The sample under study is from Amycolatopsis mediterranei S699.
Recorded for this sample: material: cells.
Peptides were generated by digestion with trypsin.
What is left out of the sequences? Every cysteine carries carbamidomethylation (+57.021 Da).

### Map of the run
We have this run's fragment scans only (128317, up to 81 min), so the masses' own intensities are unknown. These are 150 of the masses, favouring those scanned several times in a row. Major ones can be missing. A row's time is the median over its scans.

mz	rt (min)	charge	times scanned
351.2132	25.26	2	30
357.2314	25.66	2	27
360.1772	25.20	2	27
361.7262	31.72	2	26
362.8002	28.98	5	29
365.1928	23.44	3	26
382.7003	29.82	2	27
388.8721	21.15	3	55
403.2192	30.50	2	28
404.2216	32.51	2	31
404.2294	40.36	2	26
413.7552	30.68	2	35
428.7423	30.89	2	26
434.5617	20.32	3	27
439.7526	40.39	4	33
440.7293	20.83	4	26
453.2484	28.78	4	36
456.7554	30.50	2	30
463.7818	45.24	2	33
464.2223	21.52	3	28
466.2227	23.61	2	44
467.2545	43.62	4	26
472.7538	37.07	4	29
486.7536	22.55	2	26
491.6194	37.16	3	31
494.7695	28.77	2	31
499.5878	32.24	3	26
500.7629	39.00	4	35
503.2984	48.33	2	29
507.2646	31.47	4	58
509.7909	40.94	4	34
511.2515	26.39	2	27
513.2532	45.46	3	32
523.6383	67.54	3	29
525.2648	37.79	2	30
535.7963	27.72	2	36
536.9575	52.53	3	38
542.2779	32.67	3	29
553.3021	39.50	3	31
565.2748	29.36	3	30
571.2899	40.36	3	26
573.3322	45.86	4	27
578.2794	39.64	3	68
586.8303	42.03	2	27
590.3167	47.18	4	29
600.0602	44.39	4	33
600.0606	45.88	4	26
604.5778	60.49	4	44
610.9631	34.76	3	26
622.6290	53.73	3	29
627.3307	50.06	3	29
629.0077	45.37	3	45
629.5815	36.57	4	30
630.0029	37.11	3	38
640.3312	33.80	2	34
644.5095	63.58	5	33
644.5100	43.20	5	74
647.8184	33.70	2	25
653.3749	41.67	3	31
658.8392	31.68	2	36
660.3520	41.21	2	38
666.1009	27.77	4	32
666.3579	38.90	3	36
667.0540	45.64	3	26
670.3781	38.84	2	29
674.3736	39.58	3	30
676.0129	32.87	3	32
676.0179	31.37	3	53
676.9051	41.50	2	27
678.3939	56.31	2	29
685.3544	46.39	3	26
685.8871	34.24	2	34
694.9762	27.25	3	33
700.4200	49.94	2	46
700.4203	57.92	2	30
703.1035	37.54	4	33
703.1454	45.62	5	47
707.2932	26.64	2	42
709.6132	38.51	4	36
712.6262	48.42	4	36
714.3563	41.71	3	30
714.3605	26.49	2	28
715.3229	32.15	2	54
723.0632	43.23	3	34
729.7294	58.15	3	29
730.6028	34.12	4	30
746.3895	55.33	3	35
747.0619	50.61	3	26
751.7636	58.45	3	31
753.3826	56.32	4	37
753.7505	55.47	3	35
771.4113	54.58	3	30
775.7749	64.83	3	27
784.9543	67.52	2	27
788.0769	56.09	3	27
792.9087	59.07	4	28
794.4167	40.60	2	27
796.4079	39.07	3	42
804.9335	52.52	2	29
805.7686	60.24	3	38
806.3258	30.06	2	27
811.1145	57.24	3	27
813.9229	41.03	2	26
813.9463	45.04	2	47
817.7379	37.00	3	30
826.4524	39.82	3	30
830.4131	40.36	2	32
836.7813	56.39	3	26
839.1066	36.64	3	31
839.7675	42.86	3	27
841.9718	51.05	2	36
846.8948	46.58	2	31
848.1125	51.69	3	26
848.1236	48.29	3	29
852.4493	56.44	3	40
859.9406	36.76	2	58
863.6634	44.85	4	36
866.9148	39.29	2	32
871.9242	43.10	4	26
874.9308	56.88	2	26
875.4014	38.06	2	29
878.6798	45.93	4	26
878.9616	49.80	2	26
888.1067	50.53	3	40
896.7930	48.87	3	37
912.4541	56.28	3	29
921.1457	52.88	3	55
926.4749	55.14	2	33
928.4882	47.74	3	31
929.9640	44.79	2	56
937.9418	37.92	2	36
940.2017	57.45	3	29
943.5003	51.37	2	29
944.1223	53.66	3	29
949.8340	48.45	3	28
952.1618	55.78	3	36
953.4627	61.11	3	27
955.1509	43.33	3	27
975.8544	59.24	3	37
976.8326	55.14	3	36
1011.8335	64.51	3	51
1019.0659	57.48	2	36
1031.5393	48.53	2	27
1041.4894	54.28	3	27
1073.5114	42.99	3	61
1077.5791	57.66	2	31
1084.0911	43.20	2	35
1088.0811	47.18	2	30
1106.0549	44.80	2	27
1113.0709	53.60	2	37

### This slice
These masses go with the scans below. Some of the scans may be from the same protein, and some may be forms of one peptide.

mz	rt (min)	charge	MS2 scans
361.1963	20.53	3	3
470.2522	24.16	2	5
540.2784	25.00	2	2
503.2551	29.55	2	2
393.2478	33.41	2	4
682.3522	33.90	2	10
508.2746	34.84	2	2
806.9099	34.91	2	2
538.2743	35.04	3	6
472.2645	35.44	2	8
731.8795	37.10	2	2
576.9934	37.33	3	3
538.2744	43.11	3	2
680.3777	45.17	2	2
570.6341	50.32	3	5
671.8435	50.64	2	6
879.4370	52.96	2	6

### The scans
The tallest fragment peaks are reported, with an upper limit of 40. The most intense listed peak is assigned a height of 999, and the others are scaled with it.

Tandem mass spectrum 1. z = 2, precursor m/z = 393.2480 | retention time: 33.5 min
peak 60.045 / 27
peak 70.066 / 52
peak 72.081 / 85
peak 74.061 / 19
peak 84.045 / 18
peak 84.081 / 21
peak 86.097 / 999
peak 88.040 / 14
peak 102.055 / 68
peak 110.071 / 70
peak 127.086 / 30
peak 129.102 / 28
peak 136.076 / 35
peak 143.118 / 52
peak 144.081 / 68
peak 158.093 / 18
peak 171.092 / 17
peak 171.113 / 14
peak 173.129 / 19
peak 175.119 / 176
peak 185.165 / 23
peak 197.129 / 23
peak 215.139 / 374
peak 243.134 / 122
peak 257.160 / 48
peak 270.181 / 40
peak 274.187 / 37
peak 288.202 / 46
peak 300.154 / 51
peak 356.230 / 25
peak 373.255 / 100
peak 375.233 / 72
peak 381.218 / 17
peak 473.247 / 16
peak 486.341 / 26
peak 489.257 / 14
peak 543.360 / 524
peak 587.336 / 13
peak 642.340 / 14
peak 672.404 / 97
Candidate sequences:
#1 LEGIVVR (confidence 99%)
Assignments: imm. V at 72.081, imm. E-18 at 84.045, imm. L/I at 86.097, imm. E at 102.055, int. GI-28 at 143.118, y1-17 at 158.093, int. GI at 171.113, y1 at 175.119, a2 at 215.139, b2 at 243.134, y2-17 at 257.160, int. GIV at 270.181, y2 at 274.187, b3 at 300.154, y3-17 at 356.230, y3 at 373.255, y4 at 486.341, y5 at 543.360, y6 at 672.404

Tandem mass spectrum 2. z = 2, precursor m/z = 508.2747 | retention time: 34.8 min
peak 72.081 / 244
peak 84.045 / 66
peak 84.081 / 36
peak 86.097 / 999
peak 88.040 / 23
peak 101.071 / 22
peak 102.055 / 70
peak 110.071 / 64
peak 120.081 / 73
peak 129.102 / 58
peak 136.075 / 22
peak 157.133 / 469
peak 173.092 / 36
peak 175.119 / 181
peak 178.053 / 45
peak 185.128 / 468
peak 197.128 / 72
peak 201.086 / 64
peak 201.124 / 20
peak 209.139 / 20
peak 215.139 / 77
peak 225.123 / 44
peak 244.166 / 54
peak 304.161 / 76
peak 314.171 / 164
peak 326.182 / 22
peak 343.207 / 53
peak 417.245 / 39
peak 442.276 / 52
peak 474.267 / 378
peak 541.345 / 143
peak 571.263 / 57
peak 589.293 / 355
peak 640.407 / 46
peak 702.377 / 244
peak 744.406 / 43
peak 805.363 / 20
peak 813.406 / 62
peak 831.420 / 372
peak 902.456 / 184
Candidate sequences:
#1 LAEIDGIER (confidence 99%)
Assignments: imm. E-18 at 84.045, imm. L/I at 86.097, imm. D at 88.040, imm. E at 102.055, a2 at 157.133, int. AE-28 at 173.092, y1 at 175.119, b2 at 185.128, int. AE at 201.086, y2 at 304.161, b3 at 314.171, y3 at 417.245, y4 at 474.267, y5 at 589.293, y6 at 702.377, y7-18 at 813.406, y7 at 831.420, y8 at 902.456
Likely interfering peptide: HQGTFADQVVVPAR (3+, m/z 508.94): y3 at 343.207, y4 at 442.276, y5 at 541.345, b5 at 571.263

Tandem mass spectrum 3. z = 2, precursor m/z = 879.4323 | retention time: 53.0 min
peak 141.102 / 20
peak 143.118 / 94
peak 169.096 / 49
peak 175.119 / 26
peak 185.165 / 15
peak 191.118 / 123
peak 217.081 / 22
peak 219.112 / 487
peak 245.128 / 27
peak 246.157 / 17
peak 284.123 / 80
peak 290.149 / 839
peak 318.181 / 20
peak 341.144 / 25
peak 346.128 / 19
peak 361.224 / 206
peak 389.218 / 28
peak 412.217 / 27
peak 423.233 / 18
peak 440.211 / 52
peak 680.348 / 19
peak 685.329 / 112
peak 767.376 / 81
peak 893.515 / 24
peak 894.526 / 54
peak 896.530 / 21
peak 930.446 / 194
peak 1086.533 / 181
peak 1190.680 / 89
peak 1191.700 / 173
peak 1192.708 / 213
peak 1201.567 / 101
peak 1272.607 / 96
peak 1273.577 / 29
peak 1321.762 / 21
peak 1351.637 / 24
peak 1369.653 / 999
Candidate sequences:
#1 FAAVPADGVYSAWFTR (confidence 99%)
Assignments: int. PA-28 at 141.102, int. PA at 169.096, y1 at 175.119, a2 at 191.118, b2 at 219.112, int. PAD at 284.123, b3 at 290.149, int. PADG at 341.144, a4 at 361.224, b4 at 389.218, y3 at 423.233, int. PADGV at 440.211, y5 at 680.348, y12^2 at 685.329, y6 at 767.376, y7 at 930.446, y9 at 1086.533, y10 at 1201.567, y11 at 1272.607, y12-18 at 1351.637, y12 at 1369.653

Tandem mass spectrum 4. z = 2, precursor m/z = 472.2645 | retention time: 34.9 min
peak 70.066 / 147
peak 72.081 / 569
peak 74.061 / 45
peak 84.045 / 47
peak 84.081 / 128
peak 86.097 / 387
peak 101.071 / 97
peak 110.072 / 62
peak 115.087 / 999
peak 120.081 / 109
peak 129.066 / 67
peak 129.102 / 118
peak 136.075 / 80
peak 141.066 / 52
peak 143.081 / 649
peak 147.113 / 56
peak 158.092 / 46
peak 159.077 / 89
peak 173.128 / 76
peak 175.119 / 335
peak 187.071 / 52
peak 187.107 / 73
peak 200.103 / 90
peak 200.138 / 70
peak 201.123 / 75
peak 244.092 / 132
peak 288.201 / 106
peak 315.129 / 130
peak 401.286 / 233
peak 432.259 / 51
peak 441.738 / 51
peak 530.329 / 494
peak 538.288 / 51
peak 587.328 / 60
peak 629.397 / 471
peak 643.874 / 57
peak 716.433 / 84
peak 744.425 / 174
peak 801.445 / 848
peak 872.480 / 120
Candidate sequences:
#1 AAGDVELLR (confidence 99%)
Assignments: imm. V at 72.081, imm. E-18 at 84.045, imm. L/I at 86.097, int. AG-28 at 101.071, a2 at 115.087, int. AG at 129.066, b2 at 143.081, y1-17 at 158.092, y1 at 175.119, b3 at 200.103, int. AGD at 244.092, y2 at 288.201, b4 at 315.129, y3 at 401.286, y4 at 530.329, y5 at 629.397, y6 at 744.425, y7 at 801.445, y8 at 872.480

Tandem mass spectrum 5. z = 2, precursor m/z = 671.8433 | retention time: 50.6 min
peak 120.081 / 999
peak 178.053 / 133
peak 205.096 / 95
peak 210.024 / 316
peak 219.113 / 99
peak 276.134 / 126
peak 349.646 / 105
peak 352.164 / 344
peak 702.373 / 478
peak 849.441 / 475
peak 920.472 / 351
Candidate sequences:
#1 FGFAAFGAELQGK (confidence 90%)
Assignments: imm. F at 120.081, b2 at 205.096, int. FA at 219.113, int. GFA at 276.134, b3 at 352.164, y7 at 702.373, y8 at 849.441, y9 at 920.472

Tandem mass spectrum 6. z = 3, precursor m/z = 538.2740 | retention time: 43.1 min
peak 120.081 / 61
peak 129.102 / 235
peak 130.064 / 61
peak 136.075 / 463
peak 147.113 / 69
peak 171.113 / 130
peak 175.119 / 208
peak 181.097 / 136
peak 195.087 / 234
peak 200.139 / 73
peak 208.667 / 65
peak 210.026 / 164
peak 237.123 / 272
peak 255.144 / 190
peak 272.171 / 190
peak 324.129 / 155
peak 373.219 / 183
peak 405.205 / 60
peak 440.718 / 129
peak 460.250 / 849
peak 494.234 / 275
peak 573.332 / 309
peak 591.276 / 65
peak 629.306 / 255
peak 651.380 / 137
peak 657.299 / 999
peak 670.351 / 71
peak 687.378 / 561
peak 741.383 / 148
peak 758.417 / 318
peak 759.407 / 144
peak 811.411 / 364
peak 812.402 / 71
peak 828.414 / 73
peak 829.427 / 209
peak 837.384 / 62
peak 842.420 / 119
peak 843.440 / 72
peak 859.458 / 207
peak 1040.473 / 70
Candidate sequences:
#1 GHELGYPTANLSTPR (confidence 99%)
Assignments: imm. Y at 136.075, int. LG at 171.113, y1 at 175.119, b2 at 195.087, y2-17 at 255.144, y2 at 272.171, b3 at 324.129, y3 at 373.219, y4 at 460.250, b5 at 494.234, y5 at 573.332, a6 at 629.306, b6 at 657.299, y6-17 at 670.351, y6 at 687.378, y7-17 at 741.383, y7 at 758.417, b8-18 at 837.384, y8 at 859.458, b10 at 1040.473

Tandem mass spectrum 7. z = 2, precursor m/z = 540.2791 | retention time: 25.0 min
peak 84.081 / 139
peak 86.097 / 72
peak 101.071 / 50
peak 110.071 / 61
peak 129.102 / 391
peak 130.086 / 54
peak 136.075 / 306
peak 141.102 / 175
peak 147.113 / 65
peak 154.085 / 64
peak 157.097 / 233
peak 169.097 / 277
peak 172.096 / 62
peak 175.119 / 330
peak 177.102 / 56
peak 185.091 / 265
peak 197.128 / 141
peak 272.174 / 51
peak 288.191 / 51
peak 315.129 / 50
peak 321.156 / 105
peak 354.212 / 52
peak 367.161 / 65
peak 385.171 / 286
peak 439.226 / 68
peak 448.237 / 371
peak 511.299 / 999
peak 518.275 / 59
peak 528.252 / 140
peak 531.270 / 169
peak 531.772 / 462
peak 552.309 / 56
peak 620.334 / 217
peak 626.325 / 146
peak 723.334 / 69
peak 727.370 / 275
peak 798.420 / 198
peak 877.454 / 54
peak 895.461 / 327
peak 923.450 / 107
Candidate sequences:
#1 PSPATDPAAPR (confidence 99%)
Assignments: int. PA-28 at 141.102, a2 at 157.097, int. PA at 169.097, y1 at 175.119, b2 at 185.091, y2 at 272.174, int. PATD at 385.171, y9-18^2 at 439.226, y9^2 at 448.237, y5 at 511.299, prec-18^2 at 531.270, prec-17^2 at 531.772, y6 at 626.325, y7 at 727.370, y8 at 798.420, y9-18 at 877.454, y9 at 895.461

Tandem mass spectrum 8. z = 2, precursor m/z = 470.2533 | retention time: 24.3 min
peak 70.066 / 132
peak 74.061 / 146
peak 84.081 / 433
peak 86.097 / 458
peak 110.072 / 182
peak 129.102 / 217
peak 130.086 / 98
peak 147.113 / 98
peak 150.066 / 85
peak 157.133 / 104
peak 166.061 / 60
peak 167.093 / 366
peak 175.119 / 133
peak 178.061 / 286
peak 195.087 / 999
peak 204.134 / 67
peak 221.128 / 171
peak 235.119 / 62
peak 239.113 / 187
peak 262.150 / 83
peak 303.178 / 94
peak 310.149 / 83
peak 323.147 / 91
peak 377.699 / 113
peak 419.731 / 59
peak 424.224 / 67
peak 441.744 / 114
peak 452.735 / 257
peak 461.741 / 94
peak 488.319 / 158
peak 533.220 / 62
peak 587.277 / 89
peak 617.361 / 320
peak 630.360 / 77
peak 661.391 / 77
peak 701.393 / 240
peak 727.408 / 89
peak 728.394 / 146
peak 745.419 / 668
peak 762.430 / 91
Candidate sequences:
#1 GHQELISR (confidence 99%)
Assignments: imm. L/I at 86.097, imm. H at 110.072, a2 at 167.093, y1 at 175.119, b2 at 195.087, y2 at 262.150, b3 at 323.147, y7^2 at 441.744, prec-17^2 at 461.741, y4 at 488.319, y5 at 617.361, y6-18 at 727.408, y6-17 at 728.394, y6 at 745.419
Likely interfering peptide: THAVLDAGR (2+, m/z 470.25): b2 at 239.113, y3 at 303.178, b3 at 310.149, y6 at 630.360, y7 at 701.393

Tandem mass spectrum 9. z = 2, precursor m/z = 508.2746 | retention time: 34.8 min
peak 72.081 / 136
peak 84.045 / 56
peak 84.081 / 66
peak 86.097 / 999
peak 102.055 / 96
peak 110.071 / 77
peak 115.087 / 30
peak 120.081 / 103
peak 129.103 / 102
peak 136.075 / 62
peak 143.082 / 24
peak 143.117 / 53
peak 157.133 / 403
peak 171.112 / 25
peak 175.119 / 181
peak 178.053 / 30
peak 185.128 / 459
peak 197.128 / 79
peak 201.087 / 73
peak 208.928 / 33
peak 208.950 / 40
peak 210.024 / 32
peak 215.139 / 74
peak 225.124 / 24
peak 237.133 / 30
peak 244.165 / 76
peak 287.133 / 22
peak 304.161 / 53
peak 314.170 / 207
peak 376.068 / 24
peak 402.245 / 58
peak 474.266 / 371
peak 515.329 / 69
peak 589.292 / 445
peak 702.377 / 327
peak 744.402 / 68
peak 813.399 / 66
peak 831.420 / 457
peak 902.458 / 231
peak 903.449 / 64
The same precursor as scan 2 and at about the same time. Recurring here: that scan's b3, y1, y2, y4, y5, y6, y7 and y8.
Candidate sequences:
#1 LAEIDGIER (confidence 99%)
Assignments: imm. E-18 at 84.045, imm. L/I at 86.097, imm. E at 102.055, int. GI-28 at 143.117, a2 at 157.133, int. GI at 171.112, y1 at 175.119, b2 at 185.128, int. AE at 201.087, y2-17 at 287.133, y2 at 304.161, b3 at 314.170, y4 at 474.266, y5 at 589.292, y6 at 702.377, y7 at 831.420, y8 at 902.458

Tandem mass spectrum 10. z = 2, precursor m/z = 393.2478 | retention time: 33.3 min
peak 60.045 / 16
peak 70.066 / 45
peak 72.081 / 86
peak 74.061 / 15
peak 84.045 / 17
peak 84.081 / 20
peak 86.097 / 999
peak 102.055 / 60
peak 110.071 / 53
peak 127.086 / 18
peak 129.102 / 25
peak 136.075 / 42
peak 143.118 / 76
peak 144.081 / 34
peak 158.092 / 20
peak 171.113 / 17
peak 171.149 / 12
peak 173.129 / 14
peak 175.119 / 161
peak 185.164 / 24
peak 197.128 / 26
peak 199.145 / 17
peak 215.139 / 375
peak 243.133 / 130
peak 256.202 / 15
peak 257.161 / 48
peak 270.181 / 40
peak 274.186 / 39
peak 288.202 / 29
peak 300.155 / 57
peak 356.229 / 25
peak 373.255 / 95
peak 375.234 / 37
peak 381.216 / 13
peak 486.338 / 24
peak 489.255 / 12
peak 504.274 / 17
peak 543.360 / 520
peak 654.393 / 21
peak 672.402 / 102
The same precursor as scan 1 and at about the same time. The peaks in common include that scan's b2, b3, y1, y2, y3, y4, y5 and y6.
Candidate sequences:
#1 LEGIVVR (confidence 99%)
Assignments: imm. V at 72.081, imm. E-18 at 84.045, imm. L/I at 86.097, imm. E at 102.055, int. GI-28 at 143.118, y1-17 at 158.092, int. GI at 171.113, int. VV-28 at 171.149, y1 at 175.119, int. VV at 199.145, a2 at 215.139, b2 at 243.133, y2-17 at 257.161, int. GIV at 270.181, y2 at 274.186, b3 at 300.155, y3-17 at 356.229, y3 at 373.255, y4 at 486.338, y5 at 543.360, y6-18 at 654.393, y6 at 672.402

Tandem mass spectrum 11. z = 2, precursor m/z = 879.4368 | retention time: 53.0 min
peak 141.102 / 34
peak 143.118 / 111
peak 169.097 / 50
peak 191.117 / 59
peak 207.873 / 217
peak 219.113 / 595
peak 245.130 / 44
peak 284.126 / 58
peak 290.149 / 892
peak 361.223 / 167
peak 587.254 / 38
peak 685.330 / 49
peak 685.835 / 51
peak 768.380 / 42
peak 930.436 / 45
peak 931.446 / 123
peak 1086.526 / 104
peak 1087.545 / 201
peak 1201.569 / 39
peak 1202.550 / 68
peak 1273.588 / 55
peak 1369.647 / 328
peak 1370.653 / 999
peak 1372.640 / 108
The same precursor as scan 3 and at about the same time. Shared peaks include that scan's b2, b3, y7, y9, y10, y12 and y12^2.
Candidate sequences:
#1 FAAVPADGVYSAWFTR (confidence 90%)
Assignments: int. PA-28 at 141.102, int. PA at 169.097, a2 at 191.117, b2 at 219.113, int. PAD at 284.126, b3 at 290.149, y12^2 at 685.330, y12^2 13C at 685.835, y7 at 930.436, y9 at 1086.526, y10 at 1201.569, y12 at 1369.647

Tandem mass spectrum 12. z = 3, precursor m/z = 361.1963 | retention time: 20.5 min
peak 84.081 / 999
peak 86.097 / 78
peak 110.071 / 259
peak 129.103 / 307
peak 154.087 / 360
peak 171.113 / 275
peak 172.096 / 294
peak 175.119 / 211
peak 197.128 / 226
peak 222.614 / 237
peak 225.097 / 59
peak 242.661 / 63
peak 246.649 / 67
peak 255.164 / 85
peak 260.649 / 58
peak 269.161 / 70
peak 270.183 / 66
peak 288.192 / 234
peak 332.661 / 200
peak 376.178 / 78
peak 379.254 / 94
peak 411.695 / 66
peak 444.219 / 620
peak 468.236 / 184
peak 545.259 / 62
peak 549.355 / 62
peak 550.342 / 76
Candidate sequences:
#1 KIASHTPGDR (confidence 90%)
Assignments: imm. K-17 at 84.081, imm. L/I at 86.097, imm. H at 110.071, y1 at 175.119, y4^2 at 222.614, b5-17^2 at 260.649, b5^2 at 269.161, y6-18^2 at 332.661, y7-18^2 at 376.178, y8-18^2 at 411.695, y4 at 444.219, y9-18^2 at 468.236

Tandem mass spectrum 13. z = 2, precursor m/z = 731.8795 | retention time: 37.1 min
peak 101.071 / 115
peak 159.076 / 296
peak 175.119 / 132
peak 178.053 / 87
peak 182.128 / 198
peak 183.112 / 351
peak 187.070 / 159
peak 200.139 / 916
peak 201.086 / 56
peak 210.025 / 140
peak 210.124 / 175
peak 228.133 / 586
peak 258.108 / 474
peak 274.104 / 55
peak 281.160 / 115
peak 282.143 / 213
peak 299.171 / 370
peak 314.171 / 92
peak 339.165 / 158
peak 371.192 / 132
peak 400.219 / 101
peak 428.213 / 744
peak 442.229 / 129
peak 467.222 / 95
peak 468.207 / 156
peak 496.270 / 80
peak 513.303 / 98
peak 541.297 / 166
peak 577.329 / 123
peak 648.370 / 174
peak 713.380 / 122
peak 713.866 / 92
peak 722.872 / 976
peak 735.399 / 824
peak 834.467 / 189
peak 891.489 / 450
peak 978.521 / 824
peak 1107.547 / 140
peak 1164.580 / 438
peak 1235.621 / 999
Candidate sequences:
#1 QVAGESGVSASTLTR (confidence 99%)
Assignments: a1 at 101.071, int. SA at 159.076, y1 at 175.119, int. GE at 187.070, a2 at 200.139, b2-18 at 210.124, b2 at 228.133, int. AGE at 258.108, int. GES at 274.104, b3-18 at 281.160, b3-17 at 282.143, b3 at 299.171, b4-17 at 339.165, b5-18 at 467.222, b5-17 at 468.207, y5 at 577.329, y6 at 648.370, prec-18^2 at 722.872, y7 at 735.399, y8 at 834.467, y9 at 891.489, y10 at 978.521, y12 at 1164.580, y13 at 1235.621

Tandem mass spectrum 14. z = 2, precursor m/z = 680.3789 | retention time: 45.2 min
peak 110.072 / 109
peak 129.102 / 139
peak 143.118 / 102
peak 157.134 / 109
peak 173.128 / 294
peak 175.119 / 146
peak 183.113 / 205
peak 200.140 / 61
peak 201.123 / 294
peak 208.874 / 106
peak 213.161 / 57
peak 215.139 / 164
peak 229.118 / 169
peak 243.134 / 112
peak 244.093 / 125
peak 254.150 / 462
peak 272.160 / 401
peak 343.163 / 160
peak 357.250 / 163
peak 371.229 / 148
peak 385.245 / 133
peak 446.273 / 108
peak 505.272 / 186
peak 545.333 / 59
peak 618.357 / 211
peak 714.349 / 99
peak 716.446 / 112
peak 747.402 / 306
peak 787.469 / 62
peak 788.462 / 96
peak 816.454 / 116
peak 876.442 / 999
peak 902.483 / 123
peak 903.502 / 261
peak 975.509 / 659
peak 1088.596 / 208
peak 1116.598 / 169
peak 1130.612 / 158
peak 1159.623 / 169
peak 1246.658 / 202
Candidate sequences:
#1 ISALVEELTTQR (confidence 99%)
Assignments: a2 at 173.128, y1 at 175.119, b2-18 at 183.113, b2 at 201.123, int. LV at 213.161, int. LT at 215.139, int. VE at 229.118, int. EL at 243.134, b3-18 at 254.150, b3 at 272.160, a4 at 357.250, int. SALV at 371.229, b4 at 385.245, y4 at 505.272, y5 at 618.357, y6 at 747.402, y7 at 876.442, y8 at 975.509, y9 at 1088.596, y10 at 1159.623, y11 at 1246.658

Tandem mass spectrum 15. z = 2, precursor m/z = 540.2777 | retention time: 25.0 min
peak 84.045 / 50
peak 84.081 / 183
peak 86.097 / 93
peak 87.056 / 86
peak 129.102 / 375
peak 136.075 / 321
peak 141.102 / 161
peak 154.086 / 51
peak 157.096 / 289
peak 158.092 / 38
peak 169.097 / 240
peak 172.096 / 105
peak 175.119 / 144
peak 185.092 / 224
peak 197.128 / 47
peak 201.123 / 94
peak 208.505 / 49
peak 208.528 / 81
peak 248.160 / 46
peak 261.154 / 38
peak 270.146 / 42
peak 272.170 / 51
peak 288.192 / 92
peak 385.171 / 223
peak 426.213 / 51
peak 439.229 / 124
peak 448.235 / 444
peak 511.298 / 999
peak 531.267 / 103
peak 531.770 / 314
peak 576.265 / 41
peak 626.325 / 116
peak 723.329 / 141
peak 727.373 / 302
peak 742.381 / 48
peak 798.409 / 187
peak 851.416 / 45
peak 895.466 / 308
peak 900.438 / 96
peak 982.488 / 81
Same precursor as scan 7 and at about the same time. Recurring here: scan 7's y1, y2, y5, y6, y7, y8, y9 and y9^2.
Candidate sequences:
#1 PSPATDPAAPR (confidence 99%)
Assignments: int. PA-28 at 141.102, a2 at 157.096, y1-17 at 158.092, int. PA at 169.097, y1 at 175.119, b2 at 185.092, int. PAT at 270.146, y2 at 272.170, int. PATD at 385.171, y9-18^2 at 439.229, y9^2 at 448.235, y5 at 511.298, prec-18^2 at 531.267, y6 at 626.325, y7 at 727.373, y8 at 798.409, y9 at 895.466, y10 at 982.488

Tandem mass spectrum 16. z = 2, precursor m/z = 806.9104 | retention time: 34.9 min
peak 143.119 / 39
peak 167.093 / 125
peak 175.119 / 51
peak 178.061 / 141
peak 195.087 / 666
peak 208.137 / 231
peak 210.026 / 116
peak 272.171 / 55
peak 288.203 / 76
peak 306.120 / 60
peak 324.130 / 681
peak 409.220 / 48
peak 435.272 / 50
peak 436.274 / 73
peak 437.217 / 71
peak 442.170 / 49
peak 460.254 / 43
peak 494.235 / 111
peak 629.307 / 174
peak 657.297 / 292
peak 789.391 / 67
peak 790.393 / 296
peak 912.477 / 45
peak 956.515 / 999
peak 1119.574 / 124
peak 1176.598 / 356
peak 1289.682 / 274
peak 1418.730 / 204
Same neutral mass as scan 6, at another charge, but 8 min earlier. The peaks in common include that scan's b2, b3, b5, b6, y1, y2 and y4.
Candidate sequences:
#1 GHELGYPTANLSTPR (confidence 99%)
Assignments: a2 at 167.093, y1 at 175.119, b2 at 195.087, y2 at 272.171, b3-18 at 306.120, b3 at 324.130, a4 at 409.220, b4 at 437.217, y4 at 460.254, b5 at 494.235, a6 at 629.307, b6 at 657.297, y9 at 956.515, y10 at 1119.574, y11 at 1176.598, y12 at 1289.682, y13 at 1418.730

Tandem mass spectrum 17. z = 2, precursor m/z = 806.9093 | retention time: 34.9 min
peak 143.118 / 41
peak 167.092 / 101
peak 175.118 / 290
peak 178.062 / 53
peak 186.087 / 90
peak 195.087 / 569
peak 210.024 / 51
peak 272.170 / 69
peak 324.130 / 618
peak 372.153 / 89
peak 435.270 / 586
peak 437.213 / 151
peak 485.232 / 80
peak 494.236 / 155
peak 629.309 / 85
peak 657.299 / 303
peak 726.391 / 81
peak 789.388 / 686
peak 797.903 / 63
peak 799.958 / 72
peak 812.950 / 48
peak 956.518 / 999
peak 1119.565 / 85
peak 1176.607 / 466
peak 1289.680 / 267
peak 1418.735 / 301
The same precursor as scan 16 and at about the same time. Recurring here: scan 16's b6, y1, y2, y9, y10, y11, y12 and y13.
Candidate sequences:
#1 GHELGYPTANLSTPR (confidence 99%)
Assignments: a2 at 167.092, y1 at 175.118, int. AN at 186.087, b2 at 195.087, y2 at 272.170, b3 at 324.130, b4 at 437.213, b5 at 494.236, b6 at 657.299, prec-18^2 at 797.903, y9 at 956.518, y10 at 1119.565, y11 at 1176.607, y12 at 1289.680, y13 at 1418.735

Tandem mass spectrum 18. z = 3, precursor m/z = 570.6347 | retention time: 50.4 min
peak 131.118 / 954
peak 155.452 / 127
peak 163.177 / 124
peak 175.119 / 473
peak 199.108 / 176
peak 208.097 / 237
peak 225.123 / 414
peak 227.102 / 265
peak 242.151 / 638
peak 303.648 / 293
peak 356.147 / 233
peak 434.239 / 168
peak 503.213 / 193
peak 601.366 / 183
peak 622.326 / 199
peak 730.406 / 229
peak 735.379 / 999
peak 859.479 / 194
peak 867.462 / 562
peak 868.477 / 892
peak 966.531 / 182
Candidate sequences:
#1 LQPEEFVHEVLVDR (confidence 90%)
Assignments: y1 at 175.119, b2-17 at 225.123, b2 at 242.151, int. PEE at 356.147, y7^2 at 434.239, int. PEEF at 503.213, y5 at 601.366, y6 at 730.406, y7 at 867.462, y8 at 966.531

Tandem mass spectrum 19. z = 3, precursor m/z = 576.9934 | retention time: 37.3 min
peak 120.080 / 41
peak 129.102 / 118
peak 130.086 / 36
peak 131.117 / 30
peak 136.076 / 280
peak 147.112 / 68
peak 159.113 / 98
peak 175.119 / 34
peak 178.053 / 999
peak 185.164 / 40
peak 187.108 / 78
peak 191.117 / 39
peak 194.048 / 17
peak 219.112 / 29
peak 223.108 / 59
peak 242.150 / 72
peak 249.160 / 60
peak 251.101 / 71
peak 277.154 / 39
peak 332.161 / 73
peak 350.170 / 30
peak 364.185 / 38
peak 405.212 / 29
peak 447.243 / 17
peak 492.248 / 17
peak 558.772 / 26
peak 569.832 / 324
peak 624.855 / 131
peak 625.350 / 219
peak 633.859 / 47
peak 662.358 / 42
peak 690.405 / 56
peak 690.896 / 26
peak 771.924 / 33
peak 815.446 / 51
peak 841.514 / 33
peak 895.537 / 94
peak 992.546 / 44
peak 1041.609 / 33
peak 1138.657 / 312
Candidate sequences:
#1 VSYLQPAETRPQLVK (confidence 99%)
Assignments: y1-18 at 129.102, y1-17 at 130.086, imm. Y at 136.076, y1 at 147.112, a2 at 159.113, b2 at 187.108, int. SY-28 at 223.108, int. LQ at 242.150, int. YL-28 at 249.160, int. SY at 251.101, int. YL at 277.154, b3-18 at 332.161, b3 at 350.170, int. SYL at 364.185, int. YLQ at 405.212, int. SYLQ at 492.248, y10^2 at 569.832, y11-18^2 at 624.855, y11-17^2 at 625.350, y11^2 at 633.859, y12^2 at 690.405, y13^2 at 771.924, y14^2 at 815.446, y7 at 841.514, y9 at 1041.609, y10 at 1138.657

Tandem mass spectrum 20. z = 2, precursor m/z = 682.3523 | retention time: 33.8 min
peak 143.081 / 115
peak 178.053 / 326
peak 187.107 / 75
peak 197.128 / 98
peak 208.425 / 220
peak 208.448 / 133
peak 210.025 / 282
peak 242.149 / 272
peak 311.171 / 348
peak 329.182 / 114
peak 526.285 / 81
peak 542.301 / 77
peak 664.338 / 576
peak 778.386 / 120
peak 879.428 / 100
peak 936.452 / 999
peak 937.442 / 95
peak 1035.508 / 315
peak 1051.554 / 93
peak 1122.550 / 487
Candidate sequences:
#1 AAVSVGTNPTFSGR (confidence 99%)
Assignments: b2 at 143.081, int. VS at 187.107, b3 at 242.149, b4-18 at 311.171, b4 at 329.182, y6 at 664.338, y7 at 778.386, y8 at 879.428, y9 at 936.452, y10 at 1035.508, y11 at 1122.550

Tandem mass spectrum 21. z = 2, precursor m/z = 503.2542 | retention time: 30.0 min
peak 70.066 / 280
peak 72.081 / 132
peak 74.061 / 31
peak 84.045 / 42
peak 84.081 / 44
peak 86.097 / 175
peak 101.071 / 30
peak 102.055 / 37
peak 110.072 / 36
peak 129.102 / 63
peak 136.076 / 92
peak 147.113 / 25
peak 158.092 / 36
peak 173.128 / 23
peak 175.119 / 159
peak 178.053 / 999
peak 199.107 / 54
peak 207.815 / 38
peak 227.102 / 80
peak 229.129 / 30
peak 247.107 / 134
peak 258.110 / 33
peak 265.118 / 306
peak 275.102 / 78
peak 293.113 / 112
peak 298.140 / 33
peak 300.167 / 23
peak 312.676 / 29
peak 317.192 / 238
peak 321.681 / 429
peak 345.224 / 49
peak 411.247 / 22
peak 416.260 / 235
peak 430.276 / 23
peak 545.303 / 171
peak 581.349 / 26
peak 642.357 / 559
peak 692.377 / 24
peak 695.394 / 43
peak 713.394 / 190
Candidate sequences:
#1 EYAPEAGIR (confidence 99%)
Assignments: imm. P at 70.066, imm. E-18 at 84.045, imm. L/I at 86.097, a1 at 102.055, imm. Y at 136.076, y1-17 at 158.092, y1 at 175.119, int. PE-28 at 199.107, int. PE at 227.102, int. EAG at 258.110, a2 at 265.118, b2-18 at 275.102, b2 at 293.113, int. APE at 298.140, y6-18^2 at 312.676, y6^2 at 321.681, y3 at 345.224, y4 at 416.260, y5 at 545.303, y6 at 642.357, y7 at 713.394

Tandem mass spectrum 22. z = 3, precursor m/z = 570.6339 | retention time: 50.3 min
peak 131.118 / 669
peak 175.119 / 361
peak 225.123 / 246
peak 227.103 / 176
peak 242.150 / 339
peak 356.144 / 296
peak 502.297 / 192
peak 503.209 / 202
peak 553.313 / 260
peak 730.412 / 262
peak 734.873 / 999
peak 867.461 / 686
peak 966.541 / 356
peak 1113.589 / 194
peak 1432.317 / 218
Same precursor as scan 18 and at about the same time. The peaks in common include that scan's b2, y1, y6, y7 and y8.
Candidate sequences:
#1 LQPEEFVHEVLVDR (confidence 99%)
Assignments: y1 at 175.119, b2-17 at 225.123, int. PE at 227.103, b2 at 242.150, int. PEE at 356.144, y4 at 502.297, y6 at 730.412, y12^2 at 734.873, y7 at 867.461, y8 at 966.541, y9 at 1113.589

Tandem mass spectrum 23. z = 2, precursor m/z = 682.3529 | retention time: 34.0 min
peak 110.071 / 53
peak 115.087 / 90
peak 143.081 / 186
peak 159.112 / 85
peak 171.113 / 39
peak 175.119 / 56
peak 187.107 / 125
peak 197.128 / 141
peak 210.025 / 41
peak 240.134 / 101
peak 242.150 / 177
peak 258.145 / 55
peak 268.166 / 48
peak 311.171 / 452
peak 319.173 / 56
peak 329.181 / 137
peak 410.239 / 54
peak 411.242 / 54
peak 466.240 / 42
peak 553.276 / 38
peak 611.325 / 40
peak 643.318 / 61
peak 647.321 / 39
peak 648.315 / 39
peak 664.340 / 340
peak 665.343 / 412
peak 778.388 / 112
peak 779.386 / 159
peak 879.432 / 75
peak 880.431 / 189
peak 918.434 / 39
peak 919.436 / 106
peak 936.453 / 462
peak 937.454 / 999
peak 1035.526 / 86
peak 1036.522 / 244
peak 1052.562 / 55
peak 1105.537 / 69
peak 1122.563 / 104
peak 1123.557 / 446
The same precursor as scan 20 and at about the same time. Recurring here: that scan's b3, b4, y6, y7, y8, y9, y10 and y11.
Candidate sequences:
#1 AAVSVGTNPTFSGR (confidence 99%)
Assignments: a2 at 115.087, b2 at 143.081, int. VS-28 at 159.112, int. AV at 171.113, y1 at 175.119, int. VS at 187.107, int. AVS-18 at 240.134, b3 at 242.150, int. AVS at 258.145, b4-18 at 311.171, y3 at 319.173, b4 at 329.181, b5-18 at 410.239, y4 at 466.240, y6 at 664.340, y7 at 778.388, y8 at 879.432, y9-18 at 918.434, y9 at 936.453, y10 at 1035.526, y11 at 1122.563

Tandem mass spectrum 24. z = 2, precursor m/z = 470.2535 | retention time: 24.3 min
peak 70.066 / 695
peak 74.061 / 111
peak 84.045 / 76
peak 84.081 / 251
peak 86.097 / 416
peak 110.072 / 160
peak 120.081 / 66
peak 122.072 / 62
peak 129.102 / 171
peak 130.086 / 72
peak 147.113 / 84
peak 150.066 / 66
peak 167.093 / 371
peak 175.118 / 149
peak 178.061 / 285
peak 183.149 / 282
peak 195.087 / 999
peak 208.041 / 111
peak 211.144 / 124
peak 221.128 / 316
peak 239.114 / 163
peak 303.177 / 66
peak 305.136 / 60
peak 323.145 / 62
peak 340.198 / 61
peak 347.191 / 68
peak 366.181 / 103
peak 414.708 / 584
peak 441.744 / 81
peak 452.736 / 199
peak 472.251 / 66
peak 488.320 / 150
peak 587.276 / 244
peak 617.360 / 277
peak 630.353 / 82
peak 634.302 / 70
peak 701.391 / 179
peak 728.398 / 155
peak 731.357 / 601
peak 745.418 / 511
The same precursor as scan 8 and at about the same time. Shared peaks include that scan's b2, b3, y1, y4, y5, y6 and y7^2.
Candidate sequences:
#1 GHQELISR (confidence 99%)
Assignments: imm. E-18 at 84.045, imm. L/I at 86.097, imm. H at 110.072, a2 at 167.093, y1 at 175.118, b2 at 195.087, b3-18 at 305.136, b3 at 323.145, y7^2 at 441.744, y4 at 488.320, y5 at 617.360, y6-17 at 728.398, y6 at 745.418

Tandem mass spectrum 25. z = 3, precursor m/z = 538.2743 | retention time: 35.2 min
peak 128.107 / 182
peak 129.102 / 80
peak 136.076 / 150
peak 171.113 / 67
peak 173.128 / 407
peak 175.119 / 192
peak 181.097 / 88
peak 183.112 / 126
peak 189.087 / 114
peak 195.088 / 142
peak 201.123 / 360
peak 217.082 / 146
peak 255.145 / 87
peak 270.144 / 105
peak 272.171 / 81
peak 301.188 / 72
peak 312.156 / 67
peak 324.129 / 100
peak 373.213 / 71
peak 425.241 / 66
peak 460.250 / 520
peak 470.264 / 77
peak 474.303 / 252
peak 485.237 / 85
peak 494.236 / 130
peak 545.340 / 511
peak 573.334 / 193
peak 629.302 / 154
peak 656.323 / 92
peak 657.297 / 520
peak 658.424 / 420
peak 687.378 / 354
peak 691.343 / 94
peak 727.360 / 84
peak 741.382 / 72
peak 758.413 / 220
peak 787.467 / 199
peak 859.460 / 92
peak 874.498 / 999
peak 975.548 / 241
The same precursor as scan 6, but 8 min earlier. The peaks in common include scan 6's b6, y1, y2, y4, y5, y6, y7 and y8.
Candidate sequences:
#1 GHELGYPTANLSTPR (confidence 99%)
Assignments: imm. Y at 136.076, y1 at 175.119, b2 at 195.088, y2-17 at 255.145, int. PTA at 270.144, y2 at 272.171, b3 at 324.129, y4 at 460.250, b5 at 494.236, y5 at 573.334, a6 at 629.302, b6 at 657.297, y6 at 687.378, y7-17 at 741.382, y7 at 758.413, y8 at 859.460
Likely interfering peptide: VTSELATVVR (2+, m/z 537.81): b2 at 201.123, y4 at 474.303, y5 at 545.340, y6 at 658.424, y7 at 787.467, y8 at 874.498, y9 at 975.548

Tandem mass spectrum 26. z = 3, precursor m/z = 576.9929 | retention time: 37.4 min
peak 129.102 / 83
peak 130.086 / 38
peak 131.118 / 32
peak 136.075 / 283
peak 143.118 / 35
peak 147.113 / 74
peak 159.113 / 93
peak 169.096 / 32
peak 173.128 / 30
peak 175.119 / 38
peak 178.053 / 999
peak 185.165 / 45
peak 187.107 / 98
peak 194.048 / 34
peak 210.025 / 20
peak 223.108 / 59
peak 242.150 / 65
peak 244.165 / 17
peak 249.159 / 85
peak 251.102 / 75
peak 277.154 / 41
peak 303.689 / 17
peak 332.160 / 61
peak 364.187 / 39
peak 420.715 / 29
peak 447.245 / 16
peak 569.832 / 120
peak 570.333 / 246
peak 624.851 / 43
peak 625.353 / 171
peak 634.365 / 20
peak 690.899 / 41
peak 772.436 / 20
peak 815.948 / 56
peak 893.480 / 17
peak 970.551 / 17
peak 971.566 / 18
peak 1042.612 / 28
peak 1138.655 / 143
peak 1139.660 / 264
The same precursor as scan 19 and at about the same time. Shared peaks include that scan's b2, y1, y10 and y10^2.
Candidate sequences:
#1 VSYLQPAETRPQLVK (confidence 90%)
Assignments: y1-18 at 129.102, y1-17 at 130.086, imm. Y at 136.075, y1 at 147.113, a2 at 159.113, b2-18 at 169.096, b2 at 187.107, y4^2 at 244.165, b3-18 at 332.160, int. SYL at 364.187, y10^2 at 569.832, y11-18^2 at 624.851, y11-17^2 at 625.353, y10 at 1138.655

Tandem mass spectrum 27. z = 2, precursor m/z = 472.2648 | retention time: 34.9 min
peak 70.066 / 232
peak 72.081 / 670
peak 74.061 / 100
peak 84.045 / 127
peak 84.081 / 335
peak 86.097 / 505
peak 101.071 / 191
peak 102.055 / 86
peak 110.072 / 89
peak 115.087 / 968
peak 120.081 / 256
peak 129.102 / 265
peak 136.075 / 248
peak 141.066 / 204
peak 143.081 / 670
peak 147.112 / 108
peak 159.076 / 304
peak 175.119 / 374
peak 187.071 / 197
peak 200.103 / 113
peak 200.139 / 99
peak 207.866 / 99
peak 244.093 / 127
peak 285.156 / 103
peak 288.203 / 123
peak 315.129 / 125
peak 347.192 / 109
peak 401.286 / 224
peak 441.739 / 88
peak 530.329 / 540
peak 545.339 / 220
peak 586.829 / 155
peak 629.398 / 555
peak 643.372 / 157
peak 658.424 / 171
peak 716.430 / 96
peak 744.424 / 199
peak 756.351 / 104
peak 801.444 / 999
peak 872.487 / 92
The same precursor as scan 4 and at about the same time. Recurring here: that scan's y1, y2, y3, y4, y5, y6, y7 and y8.
Candidate sequences:
#1 AAGDVELLR (confidence 99%)
Assignments: imm. V at 72.081, imm. E-18 at 84.045, imm. L/I at 86.097, imm. E at 102.055, a2 at 115.087, b2 at 143.081, y1 at 175.119, b3 at 200.103, int. AGD at 244.093, y2 at 288.203, b4 at 315.129, y3 at 401.286, y4 at 530.329, y5 at 629.398, y6 at 744.424, y7 at 801.444, y8 at 872.487

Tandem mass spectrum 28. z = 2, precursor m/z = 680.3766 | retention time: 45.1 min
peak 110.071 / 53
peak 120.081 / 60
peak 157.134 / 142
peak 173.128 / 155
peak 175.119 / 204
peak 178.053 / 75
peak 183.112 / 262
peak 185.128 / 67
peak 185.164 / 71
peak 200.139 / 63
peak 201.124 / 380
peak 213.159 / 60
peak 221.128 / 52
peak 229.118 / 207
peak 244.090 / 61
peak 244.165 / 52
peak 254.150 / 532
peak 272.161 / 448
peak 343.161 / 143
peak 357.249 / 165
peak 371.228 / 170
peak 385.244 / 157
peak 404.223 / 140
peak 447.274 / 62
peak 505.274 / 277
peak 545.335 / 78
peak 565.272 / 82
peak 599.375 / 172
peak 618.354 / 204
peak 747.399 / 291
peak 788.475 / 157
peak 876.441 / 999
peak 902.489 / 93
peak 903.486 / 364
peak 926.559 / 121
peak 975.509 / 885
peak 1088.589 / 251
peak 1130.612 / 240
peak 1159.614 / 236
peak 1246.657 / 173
The same precursor as scan 14 and at about the same time. Recurring here: scan 14's y4, y5, y6, y7, y8, y9, y10 and y11.
Candidate sequences:
#1 ISALVEELTTQR (confidence 99%)
Assignments: int. AL-28 at 157.134, a2 at 173.128, y1 at 175.119, b2-18 at 183.112, int. AL at 185.128, int. LV-28 at 185.164, b2 at 201.124, int. LV at 213.159, int. VE at 229.118, a3 at 244.165, b3-18 at 254.150, b3 at 272.161, a4 at 357.249, int. SALV at 371.228, b4 at 385.244, y3 at 404.223, y4 at 505.274, y5 at 618.354, y6 at 747.399, y7 at 876.441, y8 at 975.509, y9 at 1088.589, y10 at 1159.614, y11 at 1246.657

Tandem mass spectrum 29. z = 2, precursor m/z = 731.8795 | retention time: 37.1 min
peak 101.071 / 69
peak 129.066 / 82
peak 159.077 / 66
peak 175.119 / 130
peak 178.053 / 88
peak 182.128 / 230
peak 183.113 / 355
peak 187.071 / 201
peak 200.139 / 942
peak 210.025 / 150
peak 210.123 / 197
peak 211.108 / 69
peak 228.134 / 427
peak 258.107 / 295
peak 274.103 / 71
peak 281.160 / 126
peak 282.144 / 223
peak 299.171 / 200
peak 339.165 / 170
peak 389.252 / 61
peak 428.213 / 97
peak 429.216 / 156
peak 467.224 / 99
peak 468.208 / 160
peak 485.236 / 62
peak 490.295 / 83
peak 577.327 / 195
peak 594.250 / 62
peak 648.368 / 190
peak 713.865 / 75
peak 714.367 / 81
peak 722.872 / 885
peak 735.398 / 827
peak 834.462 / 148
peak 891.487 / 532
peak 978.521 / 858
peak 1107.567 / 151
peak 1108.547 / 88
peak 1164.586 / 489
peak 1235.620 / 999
Same precursor as scan 13 and at about the same time. Recurring here: that scan's y5, y6, y7, y8, y9, y10, y12 and y13.
Candidate sequences:
#1 QVAGESGVSASTLTR (confidence 99%)
Assignments: a1 at 101.071, int. AG at 129.066, int. SA at 159.077, y1 at 175.119, int. GE at 187.071, a2 at 200.139, b2-18 at 210.123, b2-17 at 211.108, b2 at 228.134, int. AGE at 258.107, int. GES at 274.103, b3-18 at 281.160, b3-17 at 282.144, b3 at 299.171, b4-17 at 339.165, y3 at 389.252, b5-18 at 467.224, b5-17 at 468.208, b5 at 485.236, y4 at 490.295, y5 at 577.327, y6 at 648.368, prec-18^2 at 722.872, y7 at 735.398, y8 at 834.462, y9 at 891.487, y10 at 978.521, y11 at 1107.567, y12 at 1164.586, y13 at 1235.620

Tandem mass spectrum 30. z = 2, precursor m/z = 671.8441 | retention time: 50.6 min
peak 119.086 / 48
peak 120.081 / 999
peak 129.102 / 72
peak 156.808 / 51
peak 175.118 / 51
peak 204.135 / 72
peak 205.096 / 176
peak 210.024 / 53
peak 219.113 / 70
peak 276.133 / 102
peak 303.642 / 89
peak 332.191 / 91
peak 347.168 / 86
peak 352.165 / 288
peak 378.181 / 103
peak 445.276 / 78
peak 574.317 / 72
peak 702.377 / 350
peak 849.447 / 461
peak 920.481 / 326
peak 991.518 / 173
The same precursor as scan 5 and at about the same time. Recurring here: that scan's b2, b3, y7, y8 and y9.
Candidate sequences:
#1 FGFAAFGAELQGK (confidence 99%)
Assignments: imm. F at 120.081, y1-18 at 129.102, y2 at 204.135, b2 at 205.096, int. FA at 219.113, int. GFA at 276.133, y3 at 332.191, int. GFAA at 347.168, b3 at 352.165, y4 at 445.276, y5 at 574.317, y7 at 702.377, y8 at 849.447, y9 at 920.481, y10 at 991.518

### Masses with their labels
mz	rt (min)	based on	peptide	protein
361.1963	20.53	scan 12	KIASHTPGDR	rimO
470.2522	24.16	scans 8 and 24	GHQELISR	Riboflavin biosynthesis protein (A0A9R0P275)
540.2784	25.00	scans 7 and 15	PSPATDPAAPR	rimO
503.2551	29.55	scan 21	EYAPEAGIR	rimO
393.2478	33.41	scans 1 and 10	LEGIVVR	Riboflavin biosynthesis protein (A0A9R0P275)
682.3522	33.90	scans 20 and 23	AAVSVGTNPTFSGR	Riboflavin biosynthesis protein (A0A9R0P275)
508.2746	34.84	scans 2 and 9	LAEIDGIER	rimO
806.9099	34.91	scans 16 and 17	GHELGYPTANLSTPR	Riboflavin biosynthesis protein (A0A9R0P275)
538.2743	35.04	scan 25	GHELGYPTANLSTPR	Riboflavin biosynthesis protein (A0A9R0P275)
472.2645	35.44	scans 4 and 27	AAGDVELLR	Riboflavin biosynthesis protein (A0A9R0P275)
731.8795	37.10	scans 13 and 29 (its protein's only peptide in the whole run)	QVAGESGVSASTLTR	XRE family transcriptional regulator (A0A9R0NU28) (rests on one peptide)
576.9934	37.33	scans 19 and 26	VSYLQPAETRPQLVK	rimO
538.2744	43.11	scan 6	GHELGYPTANLSTPR	Riboflavin biosynthesis protein (A0A9R0P275)
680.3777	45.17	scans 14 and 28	ISALVEELTTQR	rimO
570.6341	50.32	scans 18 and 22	LQPEEFVHEVLVDR	Riboflavin biosynthesis protein (A0A9R0P275)
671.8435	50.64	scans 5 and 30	FGFAAFGAELQGK	Riboflavin biosynthesis protein (A0A9R0P275)
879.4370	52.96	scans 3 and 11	FAAVPADGVYSAWFTR	Riboflavin biosynthesis protein (A0A9R0P275)

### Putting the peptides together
- Scans 1, 3, 4, 5, 6, 8, 10, 11, 16, 17, 18, 20, 22, 23, 24, 25, 27 and 30: 8 peptides of Riboflavin biosynthesis protein (RAM_32420, A0A9R0P275). These scans cover residues 13-20, 84-97, 115-123, 129-141, 180-186, 191-221 and 231-244 of its 310 residues.
- Scans 2, 7, 9, 12, 14, 15, 19, 21, 26 and 28: 6 peptides of Ribosomal protein uS12 methylthiotransferase RimO (rimO, A0A9R0UBD2). These scans cover residues 2-12, 126-135, 254-262, 265-279, 324-332 and 394-405 of its 478 residues.